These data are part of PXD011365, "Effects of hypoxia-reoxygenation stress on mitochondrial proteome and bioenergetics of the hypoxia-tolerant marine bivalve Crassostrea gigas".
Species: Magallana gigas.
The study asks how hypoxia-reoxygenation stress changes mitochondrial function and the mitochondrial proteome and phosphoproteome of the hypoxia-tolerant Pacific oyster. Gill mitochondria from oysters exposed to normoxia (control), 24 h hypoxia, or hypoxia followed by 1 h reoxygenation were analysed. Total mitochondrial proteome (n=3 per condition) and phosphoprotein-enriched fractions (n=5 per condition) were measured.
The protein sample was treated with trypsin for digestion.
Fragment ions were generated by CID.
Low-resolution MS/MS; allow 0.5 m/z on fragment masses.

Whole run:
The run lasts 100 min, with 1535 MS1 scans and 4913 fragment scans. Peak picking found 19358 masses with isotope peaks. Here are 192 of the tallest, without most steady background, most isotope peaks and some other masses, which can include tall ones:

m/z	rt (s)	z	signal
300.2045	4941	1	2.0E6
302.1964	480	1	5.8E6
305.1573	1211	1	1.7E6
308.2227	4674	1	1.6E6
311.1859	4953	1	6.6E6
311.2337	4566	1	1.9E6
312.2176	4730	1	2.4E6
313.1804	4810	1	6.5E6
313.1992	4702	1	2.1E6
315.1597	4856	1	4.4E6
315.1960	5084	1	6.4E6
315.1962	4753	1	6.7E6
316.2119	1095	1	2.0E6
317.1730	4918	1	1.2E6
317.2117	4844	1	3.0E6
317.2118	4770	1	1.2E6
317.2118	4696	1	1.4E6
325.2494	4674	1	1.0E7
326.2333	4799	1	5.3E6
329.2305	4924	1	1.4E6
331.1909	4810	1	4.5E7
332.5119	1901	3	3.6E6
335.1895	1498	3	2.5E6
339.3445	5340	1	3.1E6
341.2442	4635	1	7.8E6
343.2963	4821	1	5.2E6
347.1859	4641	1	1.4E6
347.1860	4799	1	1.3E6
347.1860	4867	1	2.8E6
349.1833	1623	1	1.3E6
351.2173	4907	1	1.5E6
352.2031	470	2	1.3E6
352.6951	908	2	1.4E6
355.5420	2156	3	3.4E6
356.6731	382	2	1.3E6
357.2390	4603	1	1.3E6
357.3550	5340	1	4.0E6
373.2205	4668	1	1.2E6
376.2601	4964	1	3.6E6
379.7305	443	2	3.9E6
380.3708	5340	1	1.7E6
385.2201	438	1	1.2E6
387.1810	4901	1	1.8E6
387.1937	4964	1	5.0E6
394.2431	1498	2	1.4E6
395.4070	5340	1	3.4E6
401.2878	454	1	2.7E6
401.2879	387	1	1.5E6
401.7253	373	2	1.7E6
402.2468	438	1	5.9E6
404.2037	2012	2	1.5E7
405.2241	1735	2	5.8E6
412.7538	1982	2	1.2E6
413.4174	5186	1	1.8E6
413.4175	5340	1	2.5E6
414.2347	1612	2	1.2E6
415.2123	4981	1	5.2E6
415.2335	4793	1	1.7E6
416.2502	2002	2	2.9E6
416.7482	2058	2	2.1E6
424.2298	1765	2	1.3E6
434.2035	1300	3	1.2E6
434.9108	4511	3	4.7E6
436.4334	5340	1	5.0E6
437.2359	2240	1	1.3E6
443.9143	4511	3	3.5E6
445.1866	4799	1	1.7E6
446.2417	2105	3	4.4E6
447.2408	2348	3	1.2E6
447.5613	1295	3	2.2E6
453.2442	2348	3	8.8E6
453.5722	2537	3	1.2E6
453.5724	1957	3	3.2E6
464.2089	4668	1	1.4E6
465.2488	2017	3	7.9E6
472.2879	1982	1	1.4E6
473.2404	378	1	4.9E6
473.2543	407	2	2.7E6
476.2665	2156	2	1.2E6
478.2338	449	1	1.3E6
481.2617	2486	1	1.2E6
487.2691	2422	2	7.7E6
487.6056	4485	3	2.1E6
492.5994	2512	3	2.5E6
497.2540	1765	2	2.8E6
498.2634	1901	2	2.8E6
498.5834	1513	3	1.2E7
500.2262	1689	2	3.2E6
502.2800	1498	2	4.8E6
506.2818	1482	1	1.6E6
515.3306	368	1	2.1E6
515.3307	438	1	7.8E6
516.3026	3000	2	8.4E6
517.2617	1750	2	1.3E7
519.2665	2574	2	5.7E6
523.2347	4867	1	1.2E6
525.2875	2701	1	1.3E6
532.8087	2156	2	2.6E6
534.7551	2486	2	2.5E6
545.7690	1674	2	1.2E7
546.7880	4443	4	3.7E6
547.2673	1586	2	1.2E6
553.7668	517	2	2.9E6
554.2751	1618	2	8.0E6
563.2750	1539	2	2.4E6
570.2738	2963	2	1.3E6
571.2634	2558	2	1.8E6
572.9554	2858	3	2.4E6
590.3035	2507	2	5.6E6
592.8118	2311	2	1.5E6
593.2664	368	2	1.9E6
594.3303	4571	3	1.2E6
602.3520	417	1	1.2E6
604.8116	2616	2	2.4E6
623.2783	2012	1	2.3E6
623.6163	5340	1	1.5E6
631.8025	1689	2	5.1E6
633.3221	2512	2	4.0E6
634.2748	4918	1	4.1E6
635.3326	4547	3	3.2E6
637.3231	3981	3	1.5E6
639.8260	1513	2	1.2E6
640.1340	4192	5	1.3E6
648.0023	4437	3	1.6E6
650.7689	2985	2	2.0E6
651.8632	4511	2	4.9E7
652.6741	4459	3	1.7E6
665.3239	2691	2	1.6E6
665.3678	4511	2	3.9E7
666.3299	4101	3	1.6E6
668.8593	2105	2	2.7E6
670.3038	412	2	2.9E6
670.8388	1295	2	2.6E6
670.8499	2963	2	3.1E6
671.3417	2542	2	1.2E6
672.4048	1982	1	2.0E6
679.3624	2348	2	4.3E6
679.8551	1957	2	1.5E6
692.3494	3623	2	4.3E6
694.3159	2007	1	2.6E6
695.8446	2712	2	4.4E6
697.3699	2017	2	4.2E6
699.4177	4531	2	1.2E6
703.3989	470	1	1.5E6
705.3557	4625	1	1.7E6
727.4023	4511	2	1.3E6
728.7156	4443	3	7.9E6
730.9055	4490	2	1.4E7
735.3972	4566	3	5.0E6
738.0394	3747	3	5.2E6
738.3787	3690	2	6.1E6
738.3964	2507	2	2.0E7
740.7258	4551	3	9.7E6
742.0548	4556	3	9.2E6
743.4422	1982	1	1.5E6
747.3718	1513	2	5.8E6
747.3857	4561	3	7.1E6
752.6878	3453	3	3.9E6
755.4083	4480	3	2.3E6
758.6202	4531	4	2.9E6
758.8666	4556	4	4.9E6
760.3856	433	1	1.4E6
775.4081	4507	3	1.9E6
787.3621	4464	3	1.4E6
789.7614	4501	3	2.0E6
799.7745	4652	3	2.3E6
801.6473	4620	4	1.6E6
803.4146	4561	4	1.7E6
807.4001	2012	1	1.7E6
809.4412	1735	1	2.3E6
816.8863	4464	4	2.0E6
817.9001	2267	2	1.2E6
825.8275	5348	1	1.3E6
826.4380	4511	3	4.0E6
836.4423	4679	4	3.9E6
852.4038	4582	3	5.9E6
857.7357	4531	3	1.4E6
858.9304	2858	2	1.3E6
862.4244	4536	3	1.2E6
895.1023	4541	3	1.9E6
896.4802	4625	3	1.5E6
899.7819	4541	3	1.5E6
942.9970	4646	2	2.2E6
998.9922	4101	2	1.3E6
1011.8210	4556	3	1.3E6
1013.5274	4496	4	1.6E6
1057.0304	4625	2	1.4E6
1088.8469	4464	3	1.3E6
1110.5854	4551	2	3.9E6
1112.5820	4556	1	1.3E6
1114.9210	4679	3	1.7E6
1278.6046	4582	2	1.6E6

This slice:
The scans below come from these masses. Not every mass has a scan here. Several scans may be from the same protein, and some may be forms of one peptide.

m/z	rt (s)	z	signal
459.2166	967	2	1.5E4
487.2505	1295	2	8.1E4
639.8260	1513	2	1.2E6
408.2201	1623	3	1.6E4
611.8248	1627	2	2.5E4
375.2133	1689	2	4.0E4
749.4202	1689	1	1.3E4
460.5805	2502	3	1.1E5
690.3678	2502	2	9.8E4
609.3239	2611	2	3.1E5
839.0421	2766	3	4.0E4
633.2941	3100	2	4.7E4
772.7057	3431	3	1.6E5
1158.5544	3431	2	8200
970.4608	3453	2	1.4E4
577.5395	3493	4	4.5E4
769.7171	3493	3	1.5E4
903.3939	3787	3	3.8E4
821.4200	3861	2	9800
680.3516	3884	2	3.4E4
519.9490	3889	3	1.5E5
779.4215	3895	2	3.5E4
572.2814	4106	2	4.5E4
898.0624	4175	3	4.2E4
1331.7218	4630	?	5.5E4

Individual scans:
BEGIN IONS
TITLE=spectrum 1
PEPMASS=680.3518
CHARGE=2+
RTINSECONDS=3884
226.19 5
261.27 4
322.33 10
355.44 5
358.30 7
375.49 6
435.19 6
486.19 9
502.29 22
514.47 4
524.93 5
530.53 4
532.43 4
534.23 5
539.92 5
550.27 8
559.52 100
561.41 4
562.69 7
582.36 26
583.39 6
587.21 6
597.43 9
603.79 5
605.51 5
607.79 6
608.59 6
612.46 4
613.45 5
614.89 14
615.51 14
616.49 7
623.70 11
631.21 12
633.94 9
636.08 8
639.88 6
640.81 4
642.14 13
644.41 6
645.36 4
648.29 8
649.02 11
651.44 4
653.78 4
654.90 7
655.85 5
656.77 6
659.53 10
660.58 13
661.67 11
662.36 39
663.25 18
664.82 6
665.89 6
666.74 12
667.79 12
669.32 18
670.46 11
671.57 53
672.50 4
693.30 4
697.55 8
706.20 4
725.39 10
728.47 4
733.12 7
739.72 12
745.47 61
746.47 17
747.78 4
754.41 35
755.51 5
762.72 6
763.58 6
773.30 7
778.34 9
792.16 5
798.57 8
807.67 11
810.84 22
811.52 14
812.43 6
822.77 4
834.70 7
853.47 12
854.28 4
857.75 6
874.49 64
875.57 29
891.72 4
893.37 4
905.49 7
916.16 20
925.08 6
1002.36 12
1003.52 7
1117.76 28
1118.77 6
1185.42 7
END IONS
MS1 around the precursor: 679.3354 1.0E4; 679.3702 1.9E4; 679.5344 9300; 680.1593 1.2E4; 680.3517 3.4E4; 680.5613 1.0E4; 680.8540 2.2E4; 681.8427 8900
Peak assignments: 322.33 (y2 +FR), 435.19 (y3 +L), 582.36 (y4 +F), 745.47 (y5 +Y), 874.49 (y6 +E), 1002.36 (y7 +K), 1117.76 (y8 +D), 559.52 (y8(2+)), 358.30 (b3 +LED), 486.19 (b4 +K), 778.34 (b6 +EY), 728.47 (y5-NH3), 597.43 (b5-H2O), 671.57 (precursor-H2O(2+)), 583.39 (y4 M+1), 746.47 (y5 M+1), 875.57 (y6 M+1), 1003.52 (y7 M+1), 1118.77 (y8 M+1)
Proposed peptide: LEDKEYFLFR
Estimated probability: 99%
Protein: 10 kDa heat shock protein, mitochondrial (A0A8W8MC84, Magallana gigas)

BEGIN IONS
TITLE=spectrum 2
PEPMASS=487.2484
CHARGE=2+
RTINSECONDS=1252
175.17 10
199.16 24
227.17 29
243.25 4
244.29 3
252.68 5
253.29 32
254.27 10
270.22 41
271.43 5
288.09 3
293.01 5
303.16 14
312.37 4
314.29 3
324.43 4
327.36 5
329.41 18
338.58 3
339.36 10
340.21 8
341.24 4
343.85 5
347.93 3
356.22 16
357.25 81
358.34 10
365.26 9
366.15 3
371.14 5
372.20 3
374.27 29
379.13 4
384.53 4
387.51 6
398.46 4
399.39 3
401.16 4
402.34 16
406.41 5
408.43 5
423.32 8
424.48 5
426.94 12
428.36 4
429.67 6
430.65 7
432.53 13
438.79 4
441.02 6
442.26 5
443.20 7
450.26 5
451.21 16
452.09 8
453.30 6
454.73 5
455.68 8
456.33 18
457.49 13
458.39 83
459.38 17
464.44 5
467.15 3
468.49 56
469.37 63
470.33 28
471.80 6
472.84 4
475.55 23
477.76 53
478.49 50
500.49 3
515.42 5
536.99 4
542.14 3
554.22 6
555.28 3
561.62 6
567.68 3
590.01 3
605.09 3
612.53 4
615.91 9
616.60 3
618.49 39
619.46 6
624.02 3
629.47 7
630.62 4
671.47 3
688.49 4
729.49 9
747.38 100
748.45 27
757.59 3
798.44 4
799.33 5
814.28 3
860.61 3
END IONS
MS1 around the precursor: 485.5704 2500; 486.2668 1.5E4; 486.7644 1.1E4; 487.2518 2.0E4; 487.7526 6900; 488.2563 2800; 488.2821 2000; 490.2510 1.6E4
Peak assignments: 175.17 (y1 +R), 303.16 (y2 +Q), 618.49 (y5 +GEE), 747.38 (y6 +E), 374.27 (y6(2+)), 227.17 (b2 +LL), 356.22 (b3 +E), 799.33 (b7), 199.16 (a2), 477.76 (precursor-H2O(2+)), 619.46 (y5 M+1), 748.45 (y6 M+1)
Proposed peptide: LLEGEEQR
Estimated probability: 80%
Also possible: none of these 20%

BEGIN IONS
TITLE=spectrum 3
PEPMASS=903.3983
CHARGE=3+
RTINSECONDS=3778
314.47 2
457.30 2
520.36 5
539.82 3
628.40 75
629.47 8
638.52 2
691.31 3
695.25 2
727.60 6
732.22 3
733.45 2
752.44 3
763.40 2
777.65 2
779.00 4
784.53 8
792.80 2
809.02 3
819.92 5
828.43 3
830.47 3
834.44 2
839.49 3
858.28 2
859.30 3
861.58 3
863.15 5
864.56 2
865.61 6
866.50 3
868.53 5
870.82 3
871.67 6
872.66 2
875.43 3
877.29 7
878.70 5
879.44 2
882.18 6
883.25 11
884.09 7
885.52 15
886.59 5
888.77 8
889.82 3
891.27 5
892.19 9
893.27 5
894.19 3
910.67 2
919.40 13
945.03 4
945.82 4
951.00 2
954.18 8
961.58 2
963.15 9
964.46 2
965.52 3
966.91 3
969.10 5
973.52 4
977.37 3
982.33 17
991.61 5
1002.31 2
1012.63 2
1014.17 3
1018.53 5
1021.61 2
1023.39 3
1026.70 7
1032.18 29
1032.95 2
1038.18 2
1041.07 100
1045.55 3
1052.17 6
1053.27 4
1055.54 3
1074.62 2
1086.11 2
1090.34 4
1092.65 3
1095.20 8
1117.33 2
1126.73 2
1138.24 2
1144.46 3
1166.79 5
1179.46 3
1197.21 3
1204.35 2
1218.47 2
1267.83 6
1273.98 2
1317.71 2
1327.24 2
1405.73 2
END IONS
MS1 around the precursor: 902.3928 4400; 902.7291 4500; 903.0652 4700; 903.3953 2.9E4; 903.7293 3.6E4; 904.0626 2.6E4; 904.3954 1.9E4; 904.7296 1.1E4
Peak assignments: 628.40 (y5), 727.60 (y6 +V), 784.53 (y7 +G), 871.67 (y8 +S), 520.36 (b4), 919.40 (b15(2+)), 963.15 (b16(2+) +S), 1041.07 (b18(2+) +GV), 954.18 (b16-H2O(2+)), 982.33 (b17-H2O(2+)), 1032.18 (b18-H2O(2+)), 629.47 (y5 M+1), 872.66 (y8 M+1)
Proposed peptide: WSFVSSDNM[Oxidation]EQYM[Oxidation]EASGVPENLR
Estimated probability: 99%
Protein: Fatty acid-binding protein, adipocyte (CGI_10016767, K1P2H1, Magallana gigas)

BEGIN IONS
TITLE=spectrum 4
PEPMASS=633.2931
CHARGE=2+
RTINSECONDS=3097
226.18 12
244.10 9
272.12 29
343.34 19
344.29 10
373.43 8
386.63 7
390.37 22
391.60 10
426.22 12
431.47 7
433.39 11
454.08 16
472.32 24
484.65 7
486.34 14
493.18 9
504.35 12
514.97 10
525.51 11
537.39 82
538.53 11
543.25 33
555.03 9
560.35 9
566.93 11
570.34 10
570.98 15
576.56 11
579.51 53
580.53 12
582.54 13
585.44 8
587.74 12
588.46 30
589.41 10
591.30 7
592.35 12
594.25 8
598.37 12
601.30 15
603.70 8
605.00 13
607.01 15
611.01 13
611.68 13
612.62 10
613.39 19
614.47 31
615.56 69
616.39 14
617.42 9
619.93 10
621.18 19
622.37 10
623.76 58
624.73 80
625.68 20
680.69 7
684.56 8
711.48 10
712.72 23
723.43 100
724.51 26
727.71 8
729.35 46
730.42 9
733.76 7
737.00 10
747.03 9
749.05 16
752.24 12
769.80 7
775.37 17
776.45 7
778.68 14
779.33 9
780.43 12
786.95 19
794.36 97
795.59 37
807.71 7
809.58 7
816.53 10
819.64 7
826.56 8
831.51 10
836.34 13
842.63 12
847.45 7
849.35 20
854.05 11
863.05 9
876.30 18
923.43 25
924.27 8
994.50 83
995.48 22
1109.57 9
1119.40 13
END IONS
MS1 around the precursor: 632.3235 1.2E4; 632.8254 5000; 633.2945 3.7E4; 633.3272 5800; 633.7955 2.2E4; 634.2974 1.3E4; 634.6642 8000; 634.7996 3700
Peak assignments: 390.37 (y3 +NEK), 537.39 (y4 +F), 723.43 (y5 +W), 794.36 (y6 +A), 923.43 (y7 +E), 994.50 (y8 +A), 1109.57 (y9 +D), 272.12 (b2 +RD), 343.34 (b3 +A), 472.32 (b4 +E), 543.25 (b5 +A), 729.35 (b6 +W), 876.30 (b7 +F), 1119.40 (b9 +NE), 244.10 (a2), 624.73 (precursor-H2O(2+)), 538.53 (y4 M+1), 724.51 (y5 M+1), 730.42 (b6 M+1), 924.27 (y7 M+1), 995.48 (y8 M+1)
Proposed peptide: RDAEAWFNEK
Estimated probability: 90%

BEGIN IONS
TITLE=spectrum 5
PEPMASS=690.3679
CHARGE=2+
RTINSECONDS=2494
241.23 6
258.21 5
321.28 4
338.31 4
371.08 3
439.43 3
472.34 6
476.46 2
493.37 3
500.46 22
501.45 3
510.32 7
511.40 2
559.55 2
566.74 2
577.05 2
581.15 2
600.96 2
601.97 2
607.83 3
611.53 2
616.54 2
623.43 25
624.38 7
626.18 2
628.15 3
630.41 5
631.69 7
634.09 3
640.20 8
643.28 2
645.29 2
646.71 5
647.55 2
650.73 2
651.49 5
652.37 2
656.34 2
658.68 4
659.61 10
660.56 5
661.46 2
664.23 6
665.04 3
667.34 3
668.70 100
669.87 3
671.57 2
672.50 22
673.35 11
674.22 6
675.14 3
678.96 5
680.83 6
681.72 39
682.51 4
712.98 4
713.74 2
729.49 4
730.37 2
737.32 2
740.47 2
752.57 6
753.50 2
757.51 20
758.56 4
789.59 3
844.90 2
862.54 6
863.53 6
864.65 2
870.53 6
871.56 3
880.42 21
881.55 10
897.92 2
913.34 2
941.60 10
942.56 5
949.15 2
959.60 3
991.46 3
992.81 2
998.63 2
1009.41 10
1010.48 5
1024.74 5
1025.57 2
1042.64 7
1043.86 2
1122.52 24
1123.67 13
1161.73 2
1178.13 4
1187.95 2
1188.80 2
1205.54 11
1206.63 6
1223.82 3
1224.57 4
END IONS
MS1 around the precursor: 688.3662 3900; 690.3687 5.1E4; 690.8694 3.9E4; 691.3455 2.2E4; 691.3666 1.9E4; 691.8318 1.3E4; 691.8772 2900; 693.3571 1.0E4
Peak assignments: 338.31 (y2 +YR), 439.43 (y3 +T), 510.32 (y4 +A), 623.43 (y5 +I), 752.57 (y6 +E), 880.42 (y7 +Q), 1009.41 (y8 +E), 1122.52 (y9 +L), 640.20 (y10(2+) +R), 258.21 (b2 +TR), 500.46 (b4 +LE), 757.51 (b6 +QE), 870.53 (b7 +I), 941.60 (b8 +A), 1042.64 (b9 +T), 1205.54 (b10 +Y), 321.28 (y2-NH3), 493.37 (y4-NH3), 862.54 (y7-H2O), 863.53 (y7-NH3), 991.46 (y8-H2O), 241.23 (b2-NH3), 1024.74 (b9-H2O), 472.34 (a4), 681.72 (precursor-H2O(2+)), 501.45 (b4 M+1), 511.40 (y4 M+1), 624.38 (y5 M+1), 753.50 (y6 M+1), 758.56 (b6 M+1), 864.65 (y7-NH3 M+1), 871.56 (b7 M+1), 881.55 (y7 M+1), 942.56 (b8 M+1), 1010.48 (y8 M+1), 1123.67 (y9 M+1), 1206.63 (b10 M+1)
Proposed peptide: TRLEQEIATYR
Estimated probability: 99%
Protein: Keratin, type I cytoskeletal 14 (KRT14, P02533, Homo sapiens) (or a close relative), a common contaminant

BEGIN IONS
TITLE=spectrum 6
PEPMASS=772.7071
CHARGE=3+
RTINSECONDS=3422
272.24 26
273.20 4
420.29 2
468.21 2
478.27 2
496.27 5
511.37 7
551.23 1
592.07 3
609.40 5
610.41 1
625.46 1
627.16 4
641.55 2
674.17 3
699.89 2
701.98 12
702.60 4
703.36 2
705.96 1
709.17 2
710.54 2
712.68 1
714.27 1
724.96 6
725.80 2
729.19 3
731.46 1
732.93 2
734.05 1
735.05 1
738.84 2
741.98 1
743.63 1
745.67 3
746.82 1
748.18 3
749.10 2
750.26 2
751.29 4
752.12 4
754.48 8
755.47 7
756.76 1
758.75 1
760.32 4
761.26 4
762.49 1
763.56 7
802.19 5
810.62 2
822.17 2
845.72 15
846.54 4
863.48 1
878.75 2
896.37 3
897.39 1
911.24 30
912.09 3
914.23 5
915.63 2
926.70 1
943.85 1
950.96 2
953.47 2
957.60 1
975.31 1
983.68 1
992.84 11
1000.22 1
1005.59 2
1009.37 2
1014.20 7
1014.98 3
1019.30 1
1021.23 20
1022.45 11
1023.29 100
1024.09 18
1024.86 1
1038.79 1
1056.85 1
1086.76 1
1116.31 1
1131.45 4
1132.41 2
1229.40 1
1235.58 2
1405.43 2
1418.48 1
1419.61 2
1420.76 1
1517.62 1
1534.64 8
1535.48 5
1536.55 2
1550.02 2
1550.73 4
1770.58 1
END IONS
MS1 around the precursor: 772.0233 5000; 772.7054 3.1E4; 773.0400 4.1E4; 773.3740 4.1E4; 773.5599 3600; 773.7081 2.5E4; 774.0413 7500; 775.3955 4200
Peak assignments: 272.24 (y2 +PR), 592.07 (y11(2+)), 701.98 (y13(2+) +GY), 751.29 (y14(2+) +V), 802.19 (y15(2+) +T), 845.72 (y16(2+) +S), 992.84 (y18(2+) +YM), 1021.23 (y19(2+) +G), 724.96 (y20(3+) +M), 496.27 (b5), 627.16 (b6 +M), 914.23 (b9 +STV), 1534.64 (b15), 1023.29 (b20(2+)), 896.37 (b9-H2O), 953.47 (b10-H2O), 911.24 (y17(2+) or y8), 897.39 (b9-H2O M+1), 1535.48 (b15 M+1)
Proposed peptide: SGMGYMSTVGYTGIEPGIKDPR
Estimated probability: 99%
Protein: Mammalian ependymin-related protein 1 (A0A8W8LRI1, Magallana gigas)

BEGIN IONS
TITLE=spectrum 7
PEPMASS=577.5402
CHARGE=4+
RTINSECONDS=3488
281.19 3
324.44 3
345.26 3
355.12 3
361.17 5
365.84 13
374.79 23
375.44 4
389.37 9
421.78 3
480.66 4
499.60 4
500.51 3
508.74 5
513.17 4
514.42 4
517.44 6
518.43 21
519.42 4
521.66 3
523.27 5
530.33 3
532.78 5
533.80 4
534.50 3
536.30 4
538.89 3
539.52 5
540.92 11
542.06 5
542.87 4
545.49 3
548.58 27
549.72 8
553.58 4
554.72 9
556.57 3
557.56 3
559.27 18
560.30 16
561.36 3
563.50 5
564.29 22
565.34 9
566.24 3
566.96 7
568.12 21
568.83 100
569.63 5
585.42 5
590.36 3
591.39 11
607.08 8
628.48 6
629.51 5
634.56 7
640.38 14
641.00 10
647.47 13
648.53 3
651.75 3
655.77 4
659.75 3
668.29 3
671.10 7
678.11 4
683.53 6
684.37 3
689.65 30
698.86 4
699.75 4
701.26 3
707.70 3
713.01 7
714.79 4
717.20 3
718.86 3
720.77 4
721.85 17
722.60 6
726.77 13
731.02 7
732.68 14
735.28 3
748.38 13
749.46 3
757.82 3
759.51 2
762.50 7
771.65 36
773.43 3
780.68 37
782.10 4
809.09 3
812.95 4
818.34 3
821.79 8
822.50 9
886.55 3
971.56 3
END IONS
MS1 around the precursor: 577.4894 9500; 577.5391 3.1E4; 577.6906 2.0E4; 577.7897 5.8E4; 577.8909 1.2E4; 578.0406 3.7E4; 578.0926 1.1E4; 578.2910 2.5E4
Peak assignments: 389.37 (y3 +TLR), 518.43 (y4 +E), 647.47 (y5 +E), 748.38 (y6 +T), 374.79 (y6(2+)), 559.27 (b9(2+)), 780.68 (b13(2+)), 554.72 (b14(3+) +T), 771.65 (b13-H2O(2+)), 519.42 (y4 M+1), 648.53 (y5 M+1), 749.46 (y6 M+1)
Proposed peptide: EASWKEEEKLETVTEETLR
Estimated probability: 85%
Also possible: none of these 15%
Protein: Poly [ADP-ribose] polymerase (A0A8W8JSZ5, Magallana gigas)

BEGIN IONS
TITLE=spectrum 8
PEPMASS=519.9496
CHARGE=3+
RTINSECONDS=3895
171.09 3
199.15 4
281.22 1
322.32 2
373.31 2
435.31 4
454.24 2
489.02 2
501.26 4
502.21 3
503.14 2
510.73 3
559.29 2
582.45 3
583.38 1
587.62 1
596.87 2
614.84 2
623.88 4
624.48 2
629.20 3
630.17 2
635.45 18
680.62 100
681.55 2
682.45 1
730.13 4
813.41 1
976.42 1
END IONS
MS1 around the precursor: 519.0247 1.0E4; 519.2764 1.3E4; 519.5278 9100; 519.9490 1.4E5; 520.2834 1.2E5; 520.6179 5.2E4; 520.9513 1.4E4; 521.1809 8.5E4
Relative to scan 1, this peptide measures about 198.14 Da heavier. The peaks in common include that scan's y2, y3 and y4.
Peak assignments: 322.32 (y2 +FR), 435.31 (y3 +L), 582.45 (y4 +F), 623.88 (y9(2+)), 680.62 (y10(2+) +L), 454.24 (y10(3+)), 730.13 (y11(2+) +V), 199.15 (b2 +VV), 171.09 (a2), 583.38 (y4 M+1)
Proposed peptide: VVLEDKEYFLFR
Estimated probability: 99%
Protein: 10 kDa heat shock protein, mitochondrial (A0A8W8MC84, Magallana gigas)

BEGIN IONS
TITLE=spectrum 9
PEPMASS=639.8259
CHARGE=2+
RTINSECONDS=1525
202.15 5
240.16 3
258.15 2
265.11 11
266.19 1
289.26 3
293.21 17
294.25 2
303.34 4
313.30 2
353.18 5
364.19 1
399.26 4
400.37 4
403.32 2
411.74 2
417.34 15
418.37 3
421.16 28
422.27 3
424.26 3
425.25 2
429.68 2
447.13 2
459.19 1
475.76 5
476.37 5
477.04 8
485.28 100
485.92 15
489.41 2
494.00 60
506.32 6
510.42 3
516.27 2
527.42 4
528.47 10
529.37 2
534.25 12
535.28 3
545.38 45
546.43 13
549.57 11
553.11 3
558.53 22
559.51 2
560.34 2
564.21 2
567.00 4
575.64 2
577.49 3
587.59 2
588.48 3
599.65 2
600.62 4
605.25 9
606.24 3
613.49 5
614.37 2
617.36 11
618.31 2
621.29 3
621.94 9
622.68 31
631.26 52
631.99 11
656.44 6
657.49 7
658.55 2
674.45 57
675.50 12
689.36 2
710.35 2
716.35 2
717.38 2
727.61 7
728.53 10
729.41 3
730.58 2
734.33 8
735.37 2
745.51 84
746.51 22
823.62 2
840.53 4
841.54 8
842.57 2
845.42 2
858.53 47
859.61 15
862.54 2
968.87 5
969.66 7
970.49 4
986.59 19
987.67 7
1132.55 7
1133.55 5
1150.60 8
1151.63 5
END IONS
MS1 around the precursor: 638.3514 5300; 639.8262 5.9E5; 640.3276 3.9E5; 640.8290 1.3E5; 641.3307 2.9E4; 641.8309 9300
Peak assignments: -
Proposed peptide: unknown

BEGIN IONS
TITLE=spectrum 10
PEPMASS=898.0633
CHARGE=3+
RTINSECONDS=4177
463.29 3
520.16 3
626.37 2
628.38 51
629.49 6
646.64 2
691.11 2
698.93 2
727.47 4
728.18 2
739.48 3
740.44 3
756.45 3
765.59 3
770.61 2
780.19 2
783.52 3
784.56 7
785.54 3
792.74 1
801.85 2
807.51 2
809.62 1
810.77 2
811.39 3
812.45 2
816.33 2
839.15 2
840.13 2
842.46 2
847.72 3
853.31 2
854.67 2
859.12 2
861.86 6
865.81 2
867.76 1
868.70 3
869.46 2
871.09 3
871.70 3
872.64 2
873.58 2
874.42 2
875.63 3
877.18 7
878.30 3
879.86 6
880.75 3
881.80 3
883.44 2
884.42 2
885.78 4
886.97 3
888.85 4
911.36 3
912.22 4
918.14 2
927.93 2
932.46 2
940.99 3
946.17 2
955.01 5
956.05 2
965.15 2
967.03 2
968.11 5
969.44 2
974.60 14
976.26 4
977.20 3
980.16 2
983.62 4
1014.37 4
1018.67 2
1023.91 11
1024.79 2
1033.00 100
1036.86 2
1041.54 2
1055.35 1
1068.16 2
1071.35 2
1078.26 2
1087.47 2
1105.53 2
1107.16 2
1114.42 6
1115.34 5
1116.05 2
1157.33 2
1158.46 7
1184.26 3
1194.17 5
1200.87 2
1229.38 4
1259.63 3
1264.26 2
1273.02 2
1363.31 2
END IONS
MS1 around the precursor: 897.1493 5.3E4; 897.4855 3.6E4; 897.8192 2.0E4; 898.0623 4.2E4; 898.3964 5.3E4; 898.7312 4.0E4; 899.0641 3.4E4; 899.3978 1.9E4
Against scan 3, the neutral mass is about 16.00 Da lighter. The peaks in common include that scan's b4, y5, y6 and y7. Moved by the same mass, divided by the ion's charge: scan 3's b18(2+) to 1033.00.
Peak assignments: 628.38 (y5), 727.47 (y6 +V), 784.56 (y7 +G), 520.16 (b4), 1033.00 (b18(2+)), 974.60 (b17-H2O(2+)), 1023.91 (b18-H2O(2+)), 629.49 (y5 M+1), 785.54 (y7 M+1)
Proposed peptide: WSFVSSDNMEQYM[Oxidation]EASGVPENLR
Estimated probability: 80%
Also possible: WSFVSSDNM[Oxidation]EQYMEASGVPENLR 5%
The site of the modification is ambiguous.
Protein: Fatty acid-binding protein, adipocyte (CGI_10016767, K1P2H1, Magallana gigas)

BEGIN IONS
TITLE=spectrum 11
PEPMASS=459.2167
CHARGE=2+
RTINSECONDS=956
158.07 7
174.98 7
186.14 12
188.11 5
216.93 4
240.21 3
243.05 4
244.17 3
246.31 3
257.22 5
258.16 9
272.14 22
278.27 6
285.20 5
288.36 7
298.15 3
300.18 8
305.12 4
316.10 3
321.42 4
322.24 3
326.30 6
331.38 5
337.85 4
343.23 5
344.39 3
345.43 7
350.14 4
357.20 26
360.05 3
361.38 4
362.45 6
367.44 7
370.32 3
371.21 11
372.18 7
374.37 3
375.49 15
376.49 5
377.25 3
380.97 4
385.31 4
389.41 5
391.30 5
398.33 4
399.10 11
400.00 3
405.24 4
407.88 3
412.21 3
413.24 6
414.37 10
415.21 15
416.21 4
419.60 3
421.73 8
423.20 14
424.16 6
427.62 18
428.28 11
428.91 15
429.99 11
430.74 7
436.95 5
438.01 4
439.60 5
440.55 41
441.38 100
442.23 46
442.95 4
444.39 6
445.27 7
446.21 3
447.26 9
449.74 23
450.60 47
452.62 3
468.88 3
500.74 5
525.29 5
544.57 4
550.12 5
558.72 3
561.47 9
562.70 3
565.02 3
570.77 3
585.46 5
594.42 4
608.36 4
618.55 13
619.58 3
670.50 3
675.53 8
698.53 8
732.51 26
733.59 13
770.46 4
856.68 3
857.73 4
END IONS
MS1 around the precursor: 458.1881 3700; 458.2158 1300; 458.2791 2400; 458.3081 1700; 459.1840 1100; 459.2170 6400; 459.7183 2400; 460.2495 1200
Peak assignments: -
Proposed peptide: no reliable match

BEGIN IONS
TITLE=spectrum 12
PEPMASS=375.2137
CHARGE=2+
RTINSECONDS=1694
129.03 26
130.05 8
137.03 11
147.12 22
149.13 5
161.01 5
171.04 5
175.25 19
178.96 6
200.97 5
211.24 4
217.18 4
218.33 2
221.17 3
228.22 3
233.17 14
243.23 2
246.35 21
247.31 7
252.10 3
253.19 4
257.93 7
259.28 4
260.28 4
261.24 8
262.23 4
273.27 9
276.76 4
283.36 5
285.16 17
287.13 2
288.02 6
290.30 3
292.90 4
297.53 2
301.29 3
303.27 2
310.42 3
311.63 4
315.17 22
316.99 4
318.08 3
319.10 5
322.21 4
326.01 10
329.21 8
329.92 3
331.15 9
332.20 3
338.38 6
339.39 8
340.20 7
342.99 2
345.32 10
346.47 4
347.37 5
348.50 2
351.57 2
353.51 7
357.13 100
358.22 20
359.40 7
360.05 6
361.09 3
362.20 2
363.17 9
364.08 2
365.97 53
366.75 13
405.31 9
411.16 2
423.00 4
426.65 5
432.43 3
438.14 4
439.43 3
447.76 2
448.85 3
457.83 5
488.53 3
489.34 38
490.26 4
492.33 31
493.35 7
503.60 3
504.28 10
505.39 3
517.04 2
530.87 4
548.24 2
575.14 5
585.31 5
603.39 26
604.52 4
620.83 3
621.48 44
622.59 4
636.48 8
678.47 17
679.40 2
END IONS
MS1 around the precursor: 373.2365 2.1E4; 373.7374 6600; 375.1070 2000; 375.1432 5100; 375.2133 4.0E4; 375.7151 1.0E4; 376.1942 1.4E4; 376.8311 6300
Peak assignments: 147.12 (y1 +K), 246.35 (y2 +V), 345.32 (y3 +V), 492.33 (y4 +F), 621.48 (y5 +E), 678.47 (y6 +G), 129.03 (b2 +AG), 405.31 (b4 +EF), 504.28 (b5 +V), 603.39 (b6 +V), 365.97 (precursor-H2O(2+)), 493.35 (y4 M+1), 505.39 (b5 M+1), 604.52 (b6 M+1), 622.59 (y5 M+1), 679.40 (y6 M+1)
Proposed peptide: AGEFVVK
Estimated probability: 95%
Protein: Alpha-N-acetylglucosaminidase (A0A8W8IWM4, Magallana gigas)

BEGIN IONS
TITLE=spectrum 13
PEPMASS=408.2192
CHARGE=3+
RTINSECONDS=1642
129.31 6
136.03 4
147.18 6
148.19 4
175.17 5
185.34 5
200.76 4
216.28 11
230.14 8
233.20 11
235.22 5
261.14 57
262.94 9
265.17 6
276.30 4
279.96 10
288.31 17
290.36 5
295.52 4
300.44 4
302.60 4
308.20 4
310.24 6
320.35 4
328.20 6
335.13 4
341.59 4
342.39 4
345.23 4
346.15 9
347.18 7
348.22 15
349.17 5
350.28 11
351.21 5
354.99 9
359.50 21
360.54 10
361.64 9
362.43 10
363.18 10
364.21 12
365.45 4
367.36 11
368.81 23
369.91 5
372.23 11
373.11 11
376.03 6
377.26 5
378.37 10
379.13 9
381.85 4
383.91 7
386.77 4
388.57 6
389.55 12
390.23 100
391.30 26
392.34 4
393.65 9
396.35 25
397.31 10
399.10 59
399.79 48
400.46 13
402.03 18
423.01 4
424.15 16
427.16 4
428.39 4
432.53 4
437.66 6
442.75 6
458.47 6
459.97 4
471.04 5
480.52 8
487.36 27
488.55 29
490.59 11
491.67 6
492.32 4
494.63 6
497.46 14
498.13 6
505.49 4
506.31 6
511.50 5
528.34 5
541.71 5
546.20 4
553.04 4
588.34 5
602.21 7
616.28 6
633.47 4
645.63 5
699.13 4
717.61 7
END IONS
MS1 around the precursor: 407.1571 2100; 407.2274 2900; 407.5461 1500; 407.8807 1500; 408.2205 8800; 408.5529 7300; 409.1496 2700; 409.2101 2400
Peak assignments: 175.17 (y1 +R), 288.31 (y2 +L), 487.36 (y4 +QA), 497.46 (y8(2+)), 230.14 (b2 +TK), 506.31 (b4 +FE), 359.50 (y6(2+) or y3)
Proposed peptide: TKFETEQALR
Estimated probability: 90%
Protein: Keratin, type I cytoskeletal 17 (KRT17, Q04695, Homo sapiens) (or a close relative), a common contaminant

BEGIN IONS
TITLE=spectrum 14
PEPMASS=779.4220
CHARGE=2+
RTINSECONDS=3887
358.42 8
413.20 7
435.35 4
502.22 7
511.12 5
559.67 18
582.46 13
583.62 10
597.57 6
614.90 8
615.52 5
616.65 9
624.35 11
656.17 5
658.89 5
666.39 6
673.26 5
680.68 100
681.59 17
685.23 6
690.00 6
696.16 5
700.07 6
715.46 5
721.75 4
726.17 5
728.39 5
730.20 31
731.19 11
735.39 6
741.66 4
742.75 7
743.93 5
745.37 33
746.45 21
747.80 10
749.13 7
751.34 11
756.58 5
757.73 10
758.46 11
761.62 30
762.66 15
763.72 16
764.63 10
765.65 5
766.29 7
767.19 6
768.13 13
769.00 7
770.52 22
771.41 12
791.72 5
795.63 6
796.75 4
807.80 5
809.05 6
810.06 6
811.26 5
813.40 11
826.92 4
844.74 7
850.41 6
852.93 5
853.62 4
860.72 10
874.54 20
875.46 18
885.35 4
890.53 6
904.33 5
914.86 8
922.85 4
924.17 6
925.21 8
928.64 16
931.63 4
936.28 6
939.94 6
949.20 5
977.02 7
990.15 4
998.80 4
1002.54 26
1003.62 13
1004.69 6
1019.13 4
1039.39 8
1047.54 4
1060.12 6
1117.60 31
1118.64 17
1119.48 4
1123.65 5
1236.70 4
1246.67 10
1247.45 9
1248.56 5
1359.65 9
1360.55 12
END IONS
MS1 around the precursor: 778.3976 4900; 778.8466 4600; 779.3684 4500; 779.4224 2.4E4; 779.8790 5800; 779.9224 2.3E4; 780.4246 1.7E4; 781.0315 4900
The same neutral mass as scan 8, at another charge and at about the same time. Recurring here: that scan's y3, y4, y10(2+) and y11(2+).
Peak assignments: 435.35 (y3 +LFR), 582.46 (y4 +F), 745.37 (y5 +Y), 874.54 (y6 +E), 1002.54 (y7 +K), 1117.60 (y8 +D), 1246.67 (y9 +E), 1359.65 (y10 +L), 680.68 (y10(2+)), 730.20 (y11(2+) +V), 813.40 (b7), 1123.65 (b9 +YF), 1236.70 (b10 +L), 728.39 (y5-NH3), 666.39 (b6-H2O), 413.20 (a4), 770.52 (precursor-H2O(2+)), 1003.62 (y7 M+1), 1118.64 (y8 M+1)
Proposed peptide: VVLEDKEYFLFR
Estimated probability: 99%
Protein: 10 kDa heat shock protein, mitochondrial (A0A8W8MC84, Magallana gigas)

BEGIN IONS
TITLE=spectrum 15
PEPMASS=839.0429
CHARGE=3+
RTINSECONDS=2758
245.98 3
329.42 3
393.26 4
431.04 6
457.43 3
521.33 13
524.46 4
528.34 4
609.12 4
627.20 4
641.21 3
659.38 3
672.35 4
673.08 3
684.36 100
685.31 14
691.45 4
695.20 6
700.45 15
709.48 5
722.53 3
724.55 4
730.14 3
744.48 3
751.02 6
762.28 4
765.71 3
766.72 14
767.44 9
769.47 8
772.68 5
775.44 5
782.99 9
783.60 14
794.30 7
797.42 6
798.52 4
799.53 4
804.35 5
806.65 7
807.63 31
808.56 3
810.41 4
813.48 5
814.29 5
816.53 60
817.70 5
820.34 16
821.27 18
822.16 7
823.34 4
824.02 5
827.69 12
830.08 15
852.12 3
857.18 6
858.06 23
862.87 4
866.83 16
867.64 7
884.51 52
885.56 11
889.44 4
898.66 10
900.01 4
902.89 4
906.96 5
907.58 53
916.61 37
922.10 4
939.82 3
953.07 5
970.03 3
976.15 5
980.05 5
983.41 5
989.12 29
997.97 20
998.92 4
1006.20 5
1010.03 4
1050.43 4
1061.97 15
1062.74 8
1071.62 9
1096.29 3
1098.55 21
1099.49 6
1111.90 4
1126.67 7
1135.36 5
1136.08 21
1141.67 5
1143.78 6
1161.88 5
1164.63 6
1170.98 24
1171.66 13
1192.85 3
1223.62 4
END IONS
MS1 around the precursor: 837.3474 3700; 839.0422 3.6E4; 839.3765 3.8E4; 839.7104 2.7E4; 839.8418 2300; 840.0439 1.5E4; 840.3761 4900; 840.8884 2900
Peak assignments: 393.26 (y3 +M[Oxidation]AR), 521.33 (y4 +Q), 684.36 (y5 +Y), 783.60 (y6 +V), 884.51 (y7 +T), 1098.55 (y9 +DV), 953.07 (y17(2+)), 766.72 (b15(2+)), 816.53 (b16(2+) +V), 866.83 (b17(2+) +T), 916.61 (b18(2+) +V), 997.97 (b19(2+) +Y), 1061.97 (b20(2+) +Q), 1170.98 (b22(2+) +M[Oxidation]A), 797.42 (b8-H2O), 700.45 (b14-H2O(2+)), 807.63 (b16-H2O(2+)), 858.06 (b17-H2O(2+)), 907.58 (b18-H2O(2+)), 989.12 (b19-H2O(2+)), 685.31 (y5 M+1), 798.52 (b8-H2O M+1), 885.56 (y7 M+1), 1099.49 (y9 M+1)
Proposed peptide: AVSDTHM[Oxidation]GTADDSLDVTVYQM[Oxidation]AR
Estimated probability: 99%
Protein: Mammalian ependymin-related protein 1 (A0A8W8LRI1, Magallana gigas)

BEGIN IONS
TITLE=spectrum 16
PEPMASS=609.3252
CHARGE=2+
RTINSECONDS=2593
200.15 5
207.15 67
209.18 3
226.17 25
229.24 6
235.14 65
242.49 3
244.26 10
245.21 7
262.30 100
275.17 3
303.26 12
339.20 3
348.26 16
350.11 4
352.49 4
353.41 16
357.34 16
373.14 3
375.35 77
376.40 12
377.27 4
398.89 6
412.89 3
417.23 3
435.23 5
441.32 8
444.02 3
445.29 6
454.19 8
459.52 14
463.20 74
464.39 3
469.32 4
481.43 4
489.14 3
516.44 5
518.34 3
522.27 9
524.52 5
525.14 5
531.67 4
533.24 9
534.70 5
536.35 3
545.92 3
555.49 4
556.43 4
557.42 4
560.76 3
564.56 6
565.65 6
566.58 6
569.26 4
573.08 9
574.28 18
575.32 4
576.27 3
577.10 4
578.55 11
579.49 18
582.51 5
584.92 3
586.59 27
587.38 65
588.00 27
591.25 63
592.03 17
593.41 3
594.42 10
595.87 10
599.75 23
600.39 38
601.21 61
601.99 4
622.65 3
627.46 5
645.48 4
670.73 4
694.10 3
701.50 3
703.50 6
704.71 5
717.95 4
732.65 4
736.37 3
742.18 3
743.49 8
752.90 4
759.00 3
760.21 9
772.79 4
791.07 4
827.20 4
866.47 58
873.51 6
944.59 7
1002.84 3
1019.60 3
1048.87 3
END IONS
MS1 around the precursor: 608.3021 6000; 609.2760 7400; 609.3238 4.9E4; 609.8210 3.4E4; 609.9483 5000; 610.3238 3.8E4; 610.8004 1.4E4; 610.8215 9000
Peak assignments: -
Proposed peptide: no peptide assigned

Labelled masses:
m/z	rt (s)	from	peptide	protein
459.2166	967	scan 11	unlabelled	-
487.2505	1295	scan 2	LLEGEEQR (uncertain)	-
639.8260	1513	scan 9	unlabelled	-
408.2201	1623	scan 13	TKFETEQALR	KRT17 of Homo sapiens (or a close relative), a contaminant
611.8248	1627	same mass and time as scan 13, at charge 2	TKFETEQALR	KRT17 of Homo sapiens (or a close relative), a contaminant
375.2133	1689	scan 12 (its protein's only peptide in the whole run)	AGEFVVK	Alpha-N-acetylglucosaminidase (A0A8W8IWM4) (rests on one peptide)
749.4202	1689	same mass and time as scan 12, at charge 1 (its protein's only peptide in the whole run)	AGEFVVK	Alpha-N-acetylglucosaminidase (A0A8W8IWM4) (rests on one peptide)
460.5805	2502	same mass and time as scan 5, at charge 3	TRLEQEIATYR	KRT14 of Homo sapiens (or a close relative), a contaminant
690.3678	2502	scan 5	TRLEQEIATYR	KRT14 of Homo sapiens (or a close relative), a contaminant
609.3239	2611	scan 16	unlabelled	-
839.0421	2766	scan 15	AVSDTHM[Oxidation]GTADDSLDVTVYQM[Oxidation]AR	Mammalian ependymin-related protein 1 (A0A8W8LRI1)
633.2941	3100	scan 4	RDAEAWFNEK	-
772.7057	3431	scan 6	SGMGYMSTVGYTGIEPGIKDPR	Mammalian ependymin-related protein 1 (A0A8W8LRI1)
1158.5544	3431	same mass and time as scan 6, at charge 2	SGMGYMSTVGYTGIEPGIKDPR	Mammalian ependymin-related protein 1 (A0A8W8LRI1)
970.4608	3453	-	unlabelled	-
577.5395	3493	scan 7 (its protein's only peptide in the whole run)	EASWKEEEKLETVTEETLR	Poly [ADP-ribose] polymerase (A0A8W8JSZ5) (rests on one peptide)
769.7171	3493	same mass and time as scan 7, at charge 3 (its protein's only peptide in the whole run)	EASWKEEEKLETVTEETLR	Poly [ADP-ribose] polymerase (A0A8W8JSZ5) (rests on one peptide)
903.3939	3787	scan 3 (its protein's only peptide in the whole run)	WSFVSSDNM[Oxidation]EQYM[Oxidation]EASGVPENLR	Fatty acid-binding protein, adipocyte (K1P2H1) (rests on one peptide)
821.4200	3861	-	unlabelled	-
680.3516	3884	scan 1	LEDKEYFLFR	10 kDa heat shock protein, mitochondrial (A0A8W8MC84)
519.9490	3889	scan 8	VVLEDKEYFLFR	10 kDa heat shock protein, mitochondrial (A0A8W8MC84)
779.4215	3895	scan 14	VVLEDKEYFLFR	10 kDa heat shock protein, mitochondrial (A0A8W8MC84)
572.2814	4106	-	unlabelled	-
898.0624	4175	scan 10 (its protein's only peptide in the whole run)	WSFVSSDNMEQYM[Oxidation]EASGVPENLR (site uncertain)	Fatty acid-binding protein, adipocyte (K1P2H1) (rests on one peptide)
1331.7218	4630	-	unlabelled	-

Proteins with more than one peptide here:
- Scans 1, 8 and 14: 2 peptides of 10 kDa heat shock protein, mitochondrial (A0A8W8MC84, Magallana gigas). These scans cover residues 104-115 of its 125 residues.
- Scans 6 and 15: 2 peptides of Mammalian ependymin-related protein 1 (A0A8W8LRI1, Magallana gigas). These scans cover residues 118-140 and 170-191 of its 225 residues.